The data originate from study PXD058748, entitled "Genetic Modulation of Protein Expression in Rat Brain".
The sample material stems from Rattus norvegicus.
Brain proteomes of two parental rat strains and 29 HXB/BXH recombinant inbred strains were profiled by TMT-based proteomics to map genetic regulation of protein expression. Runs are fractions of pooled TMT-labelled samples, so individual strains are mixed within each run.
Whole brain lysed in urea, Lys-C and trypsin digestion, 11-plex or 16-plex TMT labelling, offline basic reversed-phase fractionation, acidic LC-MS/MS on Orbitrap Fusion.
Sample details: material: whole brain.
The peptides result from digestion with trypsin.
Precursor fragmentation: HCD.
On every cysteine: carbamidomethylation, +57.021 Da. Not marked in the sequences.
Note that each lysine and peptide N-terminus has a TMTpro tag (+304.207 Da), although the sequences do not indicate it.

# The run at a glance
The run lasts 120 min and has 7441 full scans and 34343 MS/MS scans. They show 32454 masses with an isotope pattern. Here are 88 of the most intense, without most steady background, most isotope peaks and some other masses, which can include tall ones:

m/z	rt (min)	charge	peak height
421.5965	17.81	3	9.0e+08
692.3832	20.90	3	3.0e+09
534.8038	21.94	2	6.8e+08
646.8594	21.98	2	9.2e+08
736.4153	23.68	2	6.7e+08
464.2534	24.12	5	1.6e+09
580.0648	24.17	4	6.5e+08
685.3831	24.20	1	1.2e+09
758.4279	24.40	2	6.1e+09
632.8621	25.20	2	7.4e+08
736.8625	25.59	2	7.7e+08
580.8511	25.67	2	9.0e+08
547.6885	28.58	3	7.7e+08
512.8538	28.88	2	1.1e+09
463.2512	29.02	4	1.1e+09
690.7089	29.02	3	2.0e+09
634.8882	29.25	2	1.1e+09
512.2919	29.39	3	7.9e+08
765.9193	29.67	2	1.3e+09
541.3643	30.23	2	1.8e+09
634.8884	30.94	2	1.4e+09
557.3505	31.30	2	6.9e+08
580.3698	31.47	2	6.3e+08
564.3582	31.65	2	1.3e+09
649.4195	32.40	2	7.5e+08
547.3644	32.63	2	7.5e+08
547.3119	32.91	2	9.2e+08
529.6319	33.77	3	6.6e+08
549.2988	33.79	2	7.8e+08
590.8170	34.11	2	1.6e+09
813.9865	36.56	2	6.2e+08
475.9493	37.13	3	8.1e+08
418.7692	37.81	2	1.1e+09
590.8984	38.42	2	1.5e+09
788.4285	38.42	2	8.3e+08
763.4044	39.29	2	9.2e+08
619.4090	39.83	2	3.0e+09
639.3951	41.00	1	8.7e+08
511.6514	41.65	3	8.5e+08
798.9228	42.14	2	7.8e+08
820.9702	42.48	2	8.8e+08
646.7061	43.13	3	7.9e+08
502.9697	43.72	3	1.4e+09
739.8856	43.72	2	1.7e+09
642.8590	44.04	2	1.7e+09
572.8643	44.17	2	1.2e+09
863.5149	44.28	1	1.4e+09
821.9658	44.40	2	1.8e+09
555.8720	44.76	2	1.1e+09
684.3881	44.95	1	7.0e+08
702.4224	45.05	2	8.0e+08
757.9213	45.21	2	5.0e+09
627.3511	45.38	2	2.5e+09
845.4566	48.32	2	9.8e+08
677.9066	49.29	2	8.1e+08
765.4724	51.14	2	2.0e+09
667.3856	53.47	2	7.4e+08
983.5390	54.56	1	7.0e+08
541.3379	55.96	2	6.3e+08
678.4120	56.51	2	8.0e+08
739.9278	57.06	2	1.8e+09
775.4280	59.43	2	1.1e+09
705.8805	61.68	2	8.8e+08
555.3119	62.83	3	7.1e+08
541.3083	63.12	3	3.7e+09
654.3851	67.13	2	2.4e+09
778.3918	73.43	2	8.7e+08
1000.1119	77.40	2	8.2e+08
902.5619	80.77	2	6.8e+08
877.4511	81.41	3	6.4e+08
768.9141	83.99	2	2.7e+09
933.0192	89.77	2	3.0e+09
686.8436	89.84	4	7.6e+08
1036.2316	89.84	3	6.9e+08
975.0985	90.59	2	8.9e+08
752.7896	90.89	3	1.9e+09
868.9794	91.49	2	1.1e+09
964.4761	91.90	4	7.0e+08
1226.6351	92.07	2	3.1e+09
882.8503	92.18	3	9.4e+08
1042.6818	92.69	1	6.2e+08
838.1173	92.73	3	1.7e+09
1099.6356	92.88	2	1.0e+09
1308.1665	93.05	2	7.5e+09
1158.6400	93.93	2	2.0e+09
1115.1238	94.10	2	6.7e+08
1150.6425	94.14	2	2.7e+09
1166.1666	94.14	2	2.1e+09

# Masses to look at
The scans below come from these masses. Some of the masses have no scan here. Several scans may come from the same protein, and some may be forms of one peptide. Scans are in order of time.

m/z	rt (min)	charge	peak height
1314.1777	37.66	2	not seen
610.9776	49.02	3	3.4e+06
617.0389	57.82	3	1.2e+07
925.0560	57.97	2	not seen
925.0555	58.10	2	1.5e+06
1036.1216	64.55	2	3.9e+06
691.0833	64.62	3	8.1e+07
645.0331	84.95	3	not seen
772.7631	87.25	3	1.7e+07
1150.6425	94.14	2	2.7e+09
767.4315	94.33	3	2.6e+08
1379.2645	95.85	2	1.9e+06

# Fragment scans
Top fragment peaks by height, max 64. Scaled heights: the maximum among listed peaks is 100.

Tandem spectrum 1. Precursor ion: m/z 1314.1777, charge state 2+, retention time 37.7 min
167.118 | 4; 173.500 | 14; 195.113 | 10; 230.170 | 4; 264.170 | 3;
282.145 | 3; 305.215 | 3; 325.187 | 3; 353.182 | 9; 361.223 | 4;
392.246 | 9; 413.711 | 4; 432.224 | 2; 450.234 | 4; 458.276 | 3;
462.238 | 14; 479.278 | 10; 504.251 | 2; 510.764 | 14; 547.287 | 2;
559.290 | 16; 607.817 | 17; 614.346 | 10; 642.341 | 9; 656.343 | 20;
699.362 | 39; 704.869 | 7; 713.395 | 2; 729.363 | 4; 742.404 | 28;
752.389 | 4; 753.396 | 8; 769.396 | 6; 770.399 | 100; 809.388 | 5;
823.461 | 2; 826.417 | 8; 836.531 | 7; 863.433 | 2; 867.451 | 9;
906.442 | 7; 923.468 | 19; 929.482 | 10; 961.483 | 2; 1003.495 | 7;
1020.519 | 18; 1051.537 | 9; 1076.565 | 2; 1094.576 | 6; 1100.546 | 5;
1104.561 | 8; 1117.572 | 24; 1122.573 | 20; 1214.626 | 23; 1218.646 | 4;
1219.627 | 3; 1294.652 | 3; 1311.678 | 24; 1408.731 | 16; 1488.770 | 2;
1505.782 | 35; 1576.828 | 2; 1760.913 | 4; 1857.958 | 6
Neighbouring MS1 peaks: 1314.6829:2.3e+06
Marked peaks:
167.12 int PP-CO
195.11 int PP
282.15 int PPS
305.22 tag ion
353.18 int APPS
392.25 b1
450.23 int PPSAP
479.28 b2
504.25 y5
547.29 int PPSAPP
607.82 y12 2+
614.35 a3
642.34 b3
656.34 y13 2+
699.36 b4
704.87 y14 2+
729.36 y7
742.40 a5
752.39 b5-H2O
753.40 y15 2+
770.40 b5
809.39 y8-NH3
826.42 y8
867.45 b6
906.44 y9-NH3
923.47 y9
929.48 y19 2+
1003.50 y10-NH3
1020.52 y10
1051.54 b8
1094.58 a9
1100.55 y11-NH3
1104.56 b9-H2O
1117.57 y11
1122.57 b9
1214.63 y12
1219.63 b10
1294.65 y13-NH3
1311.68 y13
1408.73 y14
1488.77 y15-NH3
1505.78 y15
1576.83 y16
1760.91 y18
1857.96 y19
Best match: SSYGAPPSAPPPPPPPPPQGGSQR
Confidence: 99%

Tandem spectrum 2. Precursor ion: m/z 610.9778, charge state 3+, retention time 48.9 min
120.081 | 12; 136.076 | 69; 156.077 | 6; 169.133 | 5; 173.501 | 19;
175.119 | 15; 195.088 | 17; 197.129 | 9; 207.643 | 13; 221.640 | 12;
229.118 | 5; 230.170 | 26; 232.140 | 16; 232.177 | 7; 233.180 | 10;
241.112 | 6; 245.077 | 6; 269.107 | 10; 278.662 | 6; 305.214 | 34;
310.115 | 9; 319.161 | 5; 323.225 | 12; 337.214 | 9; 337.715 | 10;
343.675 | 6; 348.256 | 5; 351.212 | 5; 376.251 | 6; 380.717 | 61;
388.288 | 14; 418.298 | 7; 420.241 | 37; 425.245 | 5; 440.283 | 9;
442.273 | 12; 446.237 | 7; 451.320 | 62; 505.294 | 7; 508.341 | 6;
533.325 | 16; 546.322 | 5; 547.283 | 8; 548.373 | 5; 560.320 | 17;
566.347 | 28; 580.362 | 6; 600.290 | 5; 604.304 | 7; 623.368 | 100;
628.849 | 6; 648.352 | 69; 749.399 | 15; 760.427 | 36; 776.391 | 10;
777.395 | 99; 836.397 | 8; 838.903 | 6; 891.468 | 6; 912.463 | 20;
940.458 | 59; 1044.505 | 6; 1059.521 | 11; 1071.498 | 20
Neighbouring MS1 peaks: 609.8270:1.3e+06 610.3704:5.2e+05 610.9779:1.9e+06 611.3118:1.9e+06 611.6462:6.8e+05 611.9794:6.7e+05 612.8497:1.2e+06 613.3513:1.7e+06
Marked peaks:
136.08 Y immonium
195.09 int HG
229.12 int LD
241.11 int MH-CO
245.08 int DE
269.11 int MH
305.21 tag ion
310.12 int HGD
380.72 y4 2+
420.24 b1
446.24 y5 2+
451.32 y1
533.33 b2
566.35 y2
623.37 y3
648.35 b3
749.40 a4
760.43 y4
777.40 b4
891.47 y5
912.46 a5
940.46 b5
1071.50 b6
Best match: DLDEYMHGDK
Confidence: 99%

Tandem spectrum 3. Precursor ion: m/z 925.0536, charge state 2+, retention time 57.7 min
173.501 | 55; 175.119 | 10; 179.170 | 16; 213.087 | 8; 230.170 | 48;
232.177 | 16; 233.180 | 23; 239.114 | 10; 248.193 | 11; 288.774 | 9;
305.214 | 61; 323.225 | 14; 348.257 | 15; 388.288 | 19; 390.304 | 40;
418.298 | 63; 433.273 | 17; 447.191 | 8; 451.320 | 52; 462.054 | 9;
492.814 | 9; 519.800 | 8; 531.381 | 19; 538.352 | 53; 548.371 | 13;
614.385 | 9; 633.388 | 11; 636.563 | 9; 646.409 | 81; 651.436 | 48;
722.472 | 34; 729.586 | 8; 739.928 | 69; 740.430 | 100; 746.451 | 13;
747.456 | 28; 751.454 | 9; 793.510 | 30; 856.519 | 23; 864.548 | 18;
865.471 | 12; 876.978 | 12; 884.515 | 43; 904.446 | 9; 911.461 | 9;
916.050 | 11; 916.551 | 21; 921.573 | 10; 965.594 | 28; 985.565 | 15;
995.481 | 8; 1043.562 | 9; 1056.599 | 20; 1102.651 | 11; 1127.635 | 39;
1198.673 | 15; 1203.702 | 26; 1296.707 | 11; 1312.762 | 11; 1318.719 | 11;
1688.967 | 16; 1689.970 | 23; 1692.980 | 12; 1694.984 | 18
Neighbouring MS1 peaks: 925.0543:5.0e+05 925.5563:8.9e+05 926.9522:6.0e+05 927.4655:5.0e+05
Marked peaks:
239.11 int TH
305.21 tag ion
390.30 a1
418.30 b1
451.32 y1
519.80 b7-H2O 2+
531.38 b2
538.35 y2
646.41 b3
651.44 y3
722.47 y4
747.46 b4
793.51 y5
856.52 a5
864.55 y6
884.52 b5
916.05 precursor-H2O 2+
916.55 precursor-H2O 2+ isotope
965.59 y7
985.57 b6
1056.60 b7
1102.65 y8
1127.64 b8
1198.67 b9
1203.70 y9
1318.72 y10
Best match: LLDTHTAAALSK
Confidence: 99%

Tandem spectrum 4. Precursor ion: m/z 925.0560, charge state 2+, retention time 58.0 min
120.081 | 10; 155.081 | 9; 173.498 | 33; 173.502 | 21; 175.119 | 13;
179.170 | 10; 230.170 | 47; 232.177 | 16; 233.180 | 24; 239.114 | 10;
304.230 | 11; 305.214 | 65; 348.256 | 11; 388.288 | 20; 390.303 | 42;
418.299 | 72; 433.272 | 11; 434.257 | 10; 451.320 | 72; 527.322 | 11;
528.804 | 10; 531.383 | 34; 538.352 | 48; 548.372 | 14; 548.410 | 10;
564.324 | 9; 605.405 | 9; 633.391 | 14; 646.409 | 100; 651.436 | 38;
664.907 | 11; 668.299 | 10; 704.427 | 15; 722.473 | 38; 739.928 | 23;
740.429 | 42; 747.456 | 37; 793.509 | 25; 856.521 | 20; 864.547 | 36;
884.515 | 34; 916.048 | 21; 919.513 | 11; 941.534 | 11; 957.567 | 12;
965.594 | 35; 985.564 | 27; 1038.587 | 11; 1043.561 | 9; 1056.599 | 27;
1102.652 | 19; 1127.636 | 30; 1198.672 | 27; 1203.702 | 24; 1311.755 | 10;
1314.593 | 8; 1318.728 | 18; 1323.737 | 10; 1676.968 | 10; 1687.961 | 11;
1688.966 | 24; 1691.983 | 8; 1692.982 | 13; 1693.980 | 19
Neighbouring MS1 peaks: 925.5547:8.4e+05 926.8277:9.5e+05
Same precursor as scan 3 and at about the same time. Recurring here: scan 3's y3, y4, y5, y6, y7, y8, y9 and y10.
Marked peaks:
239.11 int TH
305.21 tag ion
390.30 a1
418.30 b1
451.32 y1
528.80 b7 2+
531.38 b2
538.35 y2
564.32 b8 2+
646.41 b3
651.44 y3
722.47 y4
747.46 b4
793.51 y5
856.52 a5
864.55 y6
884.52 b5
916.05 precursor-H2O 2+
957.57 a6
965.59 y7
985.56 b6
1038.59 b7-H2O
1056.60 b7
1102.65 y8
1127.64 b8
1198.67 b9
1203.70 y9
1311.76 b10
1318.73 y10
Best match: LLDTHTAAALSK
Confidence: 99%

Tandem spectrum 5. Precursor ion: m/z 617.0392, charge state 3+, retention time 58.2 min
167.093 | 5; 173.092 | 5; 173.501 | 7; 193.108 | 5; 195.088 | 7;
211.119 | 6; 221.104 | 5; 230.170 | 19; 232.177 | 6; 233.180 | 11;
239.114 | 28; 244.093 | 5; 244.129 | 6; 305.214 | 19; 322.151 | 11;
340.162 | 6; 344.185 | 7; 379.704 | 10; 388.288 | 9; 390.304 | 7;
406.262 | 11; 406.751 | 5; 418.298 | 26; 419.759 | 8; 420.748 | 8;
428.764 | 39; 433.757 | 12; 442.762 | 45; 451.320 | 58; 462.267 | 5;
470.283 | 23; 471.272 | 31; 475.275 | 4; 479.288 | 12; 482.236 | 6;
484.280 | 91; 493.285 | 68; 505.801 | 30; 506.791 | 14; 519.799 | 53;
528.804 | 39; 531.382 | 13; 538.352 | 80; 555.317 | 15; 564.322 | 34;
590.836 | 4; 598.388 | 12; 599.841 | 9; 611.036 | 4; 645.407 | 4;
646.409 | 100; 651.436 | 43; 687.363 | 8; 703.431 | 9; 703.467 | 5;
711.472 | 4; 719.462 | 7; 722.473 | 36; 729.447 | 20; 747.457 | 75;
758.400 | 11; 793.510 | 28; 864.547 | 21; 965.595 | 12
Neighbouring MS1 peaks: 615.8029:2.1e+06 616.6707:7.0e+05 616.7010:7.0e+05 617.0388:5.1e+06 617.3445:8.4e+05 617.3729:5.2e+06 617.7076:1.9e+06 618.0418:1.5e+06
The same neutral mass as scan 4, in a different charge state and at about the same time. The peaks in common include that scan's b8 2+, y1, y2, y3, y4, y5, y6 and y7.
Marked peaks:
173.09 int TA
211.12 int TH-CO
221.10 int TH-H2O
239.11 int TH
244.13 int TAA
305.21 tag ion
322.15 int THT-H2O
340.16 int THT
390.30 a1
418.30 b1
433.76 b5-H2O 2+
442.76 b5 2+
451.32 y1
484.28 b6-H2O 2+
493.29 b6 2+
519.80 b7-H2O 2+
528.80 b7 2+
531.38 b2
538.35 y2
555.32 b8-H2O 2+
564.32 b8 2+
590.84 b9-H2O 2+
599.84 b9 2+
611.04 precursor-H2O 3+
646.41 b3
651.44 y3
719.46 a4
722.47 y4
729.45 b4-H2O
747.46 b4
793.51 y5
864.55 y6
965.60 y7
Best match: LLDTHTAAALSK
Confidence: 99%

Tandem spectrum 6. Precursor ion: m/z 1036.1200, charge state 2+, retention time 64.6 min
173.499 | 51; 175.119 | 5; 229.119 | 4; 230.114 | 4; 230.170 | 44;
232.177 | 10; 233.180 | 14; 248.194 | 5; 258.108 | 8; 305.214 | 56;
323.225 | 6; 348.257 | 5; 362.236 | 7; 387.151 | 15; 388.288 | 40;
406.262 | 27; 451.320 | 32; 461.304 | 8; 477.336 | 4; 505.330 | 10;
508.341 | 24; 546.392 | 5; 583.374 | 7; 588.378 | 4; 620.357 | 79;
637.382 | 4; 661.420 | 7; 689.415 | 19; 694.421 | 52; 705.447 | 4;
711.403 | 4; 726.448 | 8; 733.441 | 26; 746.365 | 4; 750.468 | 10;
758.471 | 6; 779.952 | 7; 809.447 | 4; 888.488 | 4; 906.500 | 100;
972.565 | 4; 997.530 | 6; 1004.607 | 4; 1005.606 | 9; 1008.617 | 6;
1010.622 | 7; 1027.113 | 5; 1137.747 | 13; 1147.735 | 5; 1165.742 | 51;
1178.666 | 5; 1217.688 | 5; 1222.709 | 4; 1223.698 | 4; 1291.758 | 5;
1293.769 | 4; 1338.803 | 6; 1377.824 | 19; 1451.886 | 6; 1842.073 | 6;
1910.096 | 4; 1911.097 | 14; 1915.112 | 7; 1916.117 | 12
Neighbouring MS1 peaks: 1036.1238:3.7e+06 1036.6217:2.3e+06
Marked peaks:
229.12 int DL
305.21 tag ion
406.26 b1
451.32 y1
477.34 a2
505.33 b2
508.34 y2
546.39 int LK
583.37 b5 2+
620.36 b3
661.42 int DLK
689.42 b7 2+
694.42 y3
705.45 a4
726.45 y7 2+
733.44 b4
758.47 int DLKP
809.45 y4
888.49 y5-H2O
906.50 y5
1027.11 precursor-H2O 2+
1137.75 a5
1147.74 b5-H2O
1165.74 b5
1338.80 y6
1377.82 b7
1451.89 y7
Best match: TVDLKPDWGK
Confidence: 99%

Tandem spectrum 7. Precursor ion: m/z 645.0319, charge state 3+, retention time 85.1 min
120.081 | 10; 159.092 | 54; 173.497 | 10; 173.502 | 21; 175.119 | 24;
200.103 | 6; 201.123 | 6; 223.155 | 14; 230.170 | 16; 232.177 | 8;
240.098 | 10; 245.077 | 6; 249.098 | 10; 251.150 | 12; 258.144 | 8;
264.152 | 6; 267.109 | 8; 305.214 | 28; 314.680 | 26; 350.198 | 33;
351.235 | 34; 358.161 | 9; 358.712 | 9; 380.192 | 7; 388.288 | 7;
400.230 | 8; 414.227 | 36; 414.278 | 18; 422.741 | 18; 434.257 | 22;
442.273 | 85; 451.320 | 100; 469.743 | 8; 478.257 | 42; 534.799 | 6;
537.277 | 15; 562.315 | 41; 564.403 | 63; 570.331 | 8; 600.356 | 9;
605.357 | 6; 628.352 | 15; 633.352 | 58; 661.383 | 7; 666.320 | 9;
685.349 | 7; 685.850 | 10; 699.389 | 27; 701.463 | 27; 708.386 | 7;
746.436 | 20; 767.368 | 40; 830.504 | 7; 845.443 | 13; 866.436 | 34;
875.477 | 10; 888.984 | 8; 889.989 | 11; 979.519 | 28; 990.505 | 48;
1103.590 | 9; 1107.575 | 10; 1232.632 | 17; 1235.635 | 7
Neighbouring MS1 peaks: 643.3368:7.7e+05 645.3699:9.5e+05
Marked peaks:
305.21 tag ion
351.24 y3 2+
358.16 int LED
380.19 int LEH
434.26 b1
451.32 y1
562.32 b2
564.40 y2
605.36 a3
633.35 b3
685.35 b9 2+
685.85 b9 2+ isotope
701.46 y3
746.44 b4
830.50 y4
875.48 b5
990.51 b6
1103.59 b7
1232.63 b8
Best match: EQALEDLEHLK
Confidence: 99%

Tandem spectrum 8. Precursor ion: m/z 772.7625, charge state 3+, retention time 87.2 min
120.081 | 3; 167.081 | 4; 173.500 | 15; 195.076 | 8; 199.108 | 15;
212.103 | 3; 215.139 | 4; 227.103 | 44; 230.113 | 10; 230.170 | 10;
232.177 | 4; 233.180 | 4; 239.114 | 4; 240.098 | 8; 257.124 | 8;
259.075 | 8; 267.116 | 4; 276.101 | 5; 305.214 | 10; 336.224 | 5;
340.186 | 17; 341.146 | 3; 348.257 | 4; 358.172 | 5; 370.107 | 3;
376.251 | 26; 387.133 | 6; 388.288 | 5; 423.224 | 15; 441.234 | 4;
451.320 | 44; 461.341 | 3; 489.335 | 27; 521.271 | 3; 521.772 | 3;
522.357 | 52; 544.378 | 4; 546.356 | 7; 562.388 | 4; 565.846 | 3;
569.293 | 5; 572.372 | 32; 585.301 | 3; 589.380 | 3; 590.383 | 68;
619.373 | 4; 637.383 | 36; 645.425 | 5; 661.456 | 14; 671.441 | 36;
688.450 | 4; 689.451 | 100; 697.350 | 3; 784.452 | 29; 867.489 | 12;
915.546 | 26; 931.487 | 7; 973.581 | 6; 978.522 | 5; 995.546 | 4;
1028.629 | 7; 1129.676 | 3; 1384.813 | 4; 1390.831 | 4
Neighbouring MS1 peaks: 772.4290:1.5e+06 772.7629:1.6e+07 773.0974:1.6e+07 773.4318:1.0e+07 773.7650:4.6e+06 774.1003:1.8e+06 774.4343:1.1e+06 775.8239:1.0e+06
Marked peaks:
120.08 F immonium
199.11 int PE-CO
212.10 int TQ-H2O
215.14 int LT
227.10 int PE
230.11 int TQ
257.12 int QQ
276.10 int QM[Oxidation]
305.21 tag ion
340.19 int PEL
348.26 a1
358.17 int TQQ
376.25 b1
441.23 int PELT
451.32 y1
461.34 a2
489.34 b2
521.27 y6-H2O 2+
521.77 y6-H2O 2+ isotope
522.36 y2
562.39 a3
569.29 int PELTQ
572.37 b3-H2O
585.30 y7-H2O 2+
590.38 b3
619.37 y3-H2O
637.38 y3
661.46 a4
671.44 b4-H2O
689.45 b4
697.35 int PELTQQ
784.45 y4
867.49 y5-CH4SO
915.55 b6
931.49 y5
995.55 y6-CH4SO
1028.63 b7
1129.68 b8
Best match: ALTVPELTQQM[Oxidation]FDAK
Confidence: 99%

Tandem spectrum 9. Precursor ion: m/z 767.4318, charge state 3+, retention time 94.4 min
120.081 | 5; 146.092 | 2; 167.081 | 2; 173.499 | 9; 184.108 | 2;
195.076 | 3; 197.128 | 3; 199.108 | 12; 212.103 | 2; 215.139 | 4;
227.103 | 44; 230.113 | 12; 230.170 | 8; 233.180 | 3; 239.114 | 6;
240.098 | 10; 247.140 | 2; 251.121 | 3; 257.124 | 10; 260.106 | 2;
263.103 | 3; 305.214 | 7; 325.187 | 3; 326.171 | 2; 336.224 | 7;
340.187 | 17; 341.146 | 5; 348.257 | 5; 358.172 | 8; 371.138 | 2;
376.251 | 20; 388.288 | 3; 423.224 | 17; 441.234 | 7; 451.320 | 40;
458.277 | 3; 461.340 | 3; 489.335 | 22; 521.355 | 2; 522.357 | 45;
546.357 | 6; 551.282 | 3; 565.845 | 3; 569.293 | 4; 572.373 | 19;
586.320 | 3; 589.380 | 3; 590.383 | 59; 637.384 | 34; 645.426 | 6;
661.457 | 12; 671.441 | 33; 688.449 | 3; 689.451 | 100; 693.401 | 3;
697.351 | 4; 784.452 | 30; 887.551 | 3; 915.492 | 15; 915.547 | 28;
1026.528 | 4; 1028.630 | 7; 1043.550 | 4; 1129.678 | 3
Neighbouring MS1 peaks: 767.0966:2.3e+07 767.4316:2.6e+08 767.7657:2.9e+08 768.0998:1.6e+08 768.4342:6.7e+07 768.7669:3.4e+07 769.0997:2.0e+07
Relative to scan 8, the neutral mass is about 15.99 Da lighter. Shared peaks include scan 8's b4, b6, b7, b8, y1, y2, y3 and y4. Moved by the same mass: that scan's y5 to 915.49.
Marked peaks:
120.08 F immonium
197.13 int VP
199.11 int PE-CO
212.10 int TQ-H2O
215.14 int LT
227.10 int PE
230.11 int TQ
257.12 int QQ
260.11 int QM
263.10 int FD
305.21 tag ion
326.17 int VPE
340.19 int PEL
348.26 a1
358.17 int TQQ
376.25 b1
441.23 int PELT
451.32 y1
461.34 a2
489.34 b2
522.36 y2
569.29 int PELTQ
572.37 b3-H2O
590.38 b3
637.38 y3
661.46 a4
671.44 b4-H2O
689.45 b4
697.35 int PELTQQ
784.45 y4
887.55 a6
915.49 y5
915.55 b6
1026.53 y6-NH3
1028.63 b7
1043.55 y6
1129.68 b8
Best match: ALTVPELTQQMFDAK
Confidence: 99%

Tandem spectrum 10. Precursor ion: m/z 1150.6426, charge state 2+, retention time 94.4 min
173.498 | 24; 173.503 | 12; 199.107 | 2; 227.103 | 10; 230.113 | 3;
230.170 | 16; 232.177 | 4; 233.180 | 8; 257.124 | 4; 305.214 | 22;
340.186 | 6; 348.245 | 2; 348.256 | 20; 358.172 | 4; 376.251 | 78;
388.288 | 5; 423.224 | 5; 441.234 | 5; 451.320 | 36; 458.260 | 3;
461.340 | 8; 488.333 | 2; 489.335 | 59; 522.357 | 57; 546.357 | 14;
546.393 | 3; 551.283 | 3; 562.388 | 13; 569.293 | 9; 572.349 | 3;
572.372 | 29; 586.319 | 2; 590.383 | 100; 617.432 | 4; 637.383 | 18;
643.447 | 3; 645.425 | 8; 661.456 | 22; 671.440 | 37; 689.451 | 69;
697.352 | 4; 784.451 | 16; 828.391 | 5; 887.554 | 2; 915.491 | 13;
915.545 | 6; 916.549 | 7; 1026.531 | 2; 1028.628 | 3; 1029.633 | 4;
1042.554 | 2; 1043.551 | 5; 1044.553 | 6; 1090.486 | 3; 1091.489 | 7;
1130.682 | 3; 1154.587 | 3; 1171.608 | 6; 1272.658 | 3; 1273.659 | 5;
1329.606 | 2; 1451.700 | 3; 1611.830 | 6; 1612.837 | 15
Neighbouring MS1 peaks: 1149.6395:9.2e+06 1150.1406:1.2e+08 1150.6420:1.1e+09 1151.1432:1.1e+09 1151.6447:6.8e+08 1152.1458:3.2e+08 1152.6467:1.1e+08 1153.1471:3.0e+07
The same neutral mass as scan 9, in a different charge state and at about the same time. Recurring here: scan 9's b6, b7, y1, y2, y3, y4, y5 and y6.
Marked peaks:
199.11 int PE-CO
227.10 int PE
230.11 int TQ
257.12 int QQ
305.21 tag ion
340.19 int PEL
348.26 a1
358.17 int TQQ
376.25 b1
441.23 int PELT
451.32 y1
461.34 a2
489.34 b2
522.36 y2
562.39 a3
569.29 int PELTQ
572.37 b3-H2O
590.38 b3
637.38 y3
661.46 a4
671.44 b4-H2O
689.45 b4
697.35 int PELTQQ
784.45 y4
887.55 a6
915.49 y5
915.55 b6
916.55 b6 isotope
1026.53 y6-NH3
1028.63 b7
1043.55 y6
1044.55 y6 isotope
1154.59 y7-NH3
1171.61 y7
1272.66 y8
1273.66 y8 isotope
1611.83 y11
Best match: ALTVPELTQQMFDAK
Confidence: 99%

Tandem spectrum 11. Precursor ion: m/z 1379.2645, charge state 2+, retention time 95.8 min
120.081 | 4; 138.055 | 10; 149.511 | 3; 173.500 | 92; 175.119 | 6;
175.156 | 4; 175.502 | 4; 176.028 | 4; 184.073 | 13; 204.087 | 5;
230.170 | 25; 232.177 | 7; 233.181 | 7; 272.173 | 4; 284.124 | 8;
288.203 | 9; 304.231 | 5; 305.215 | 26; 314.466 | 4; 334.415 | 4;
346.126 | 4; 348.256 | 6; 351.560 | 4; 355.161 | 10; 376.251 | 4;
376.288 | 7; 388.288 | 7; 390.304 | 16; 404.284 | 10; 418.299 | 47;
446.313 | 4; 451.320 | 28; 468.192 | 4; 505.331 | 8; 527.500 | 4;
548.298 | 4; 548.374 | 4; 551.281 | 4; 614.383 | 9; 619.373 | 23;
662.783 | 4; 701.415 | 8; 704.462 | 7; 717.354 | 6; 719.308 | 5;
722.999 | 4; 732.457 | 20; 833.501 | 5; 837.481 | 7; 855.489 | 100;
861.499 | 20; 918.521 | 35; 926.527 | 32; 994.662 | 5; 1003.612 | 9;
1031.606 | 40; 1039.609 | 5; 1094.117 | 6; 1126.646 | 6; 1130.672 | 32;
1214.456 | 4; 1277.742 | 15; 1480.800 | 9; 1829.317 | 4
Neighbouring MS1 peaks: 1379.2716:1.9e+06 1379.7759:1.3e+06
Marked peaks:
120.08 F immonium
284.12 int PGE
305.22 tag ion
355.16 int PGEA
390.30 a1
418.30 b1
451.32 y1
505.33 b2
614.38 y2
619.37 b3
701.42 y3
704.46 a4
732.46 b4
833.50 a5
837.48 y5-H2O
855.49 y5
861.50 b5
918.52 b6
926.53 y6
1003.61 a7
1031.61 b7
1039.61 y7
1126.65 y8
1130.67 b8
1277.74 b9
1480.80 y12
Best match: ISNLEGLVFPGEASLAPGSYK
Confidence: 99%

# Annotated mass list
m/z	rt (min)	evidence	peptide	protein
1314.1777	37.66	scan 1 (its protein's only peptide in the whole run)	SSYGAPPSAPPPPPPPPPQGGSQR	Tmem121b (rests on one peptide)
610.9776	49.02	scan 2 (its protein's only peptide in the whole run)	DLDEYMHGDK	Phax (rests on one peptide)
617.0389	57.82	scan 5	LLDTHTAAALSK	Ndufv3
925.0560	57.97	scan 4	LLDTHTAAALSK	Ndufv3
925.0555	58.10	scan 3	LLDTHTAAALSK	Ndufv3
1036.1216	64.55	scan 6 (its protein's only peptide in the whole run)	TVDLKPDWGK	Stip1 (rests on one peptide)
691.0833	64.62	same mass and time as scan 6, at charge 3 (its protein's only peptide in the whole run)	TVDLKPDWGK	Stip1 (rests on one peptide)
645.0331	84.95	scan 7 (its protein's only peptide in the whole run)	EQALEDLEHLK	Ikbkg (rests on one peptide)
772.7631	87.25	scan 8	ALTVPELTQQM[Oxidation]FDAK	Tubb3 (or a close relative)
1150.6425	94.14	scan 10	ALTVPELTQQMFDAK	Tubb3 (or a close relative)
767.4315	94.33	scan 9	ALTVPELTQQMFDAK	Tubb3 (or a close relative)
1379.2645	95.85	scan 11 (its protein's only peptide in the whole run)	ISNLEGLVFPGEASLAPGSYK	Unk (rests on one peptide)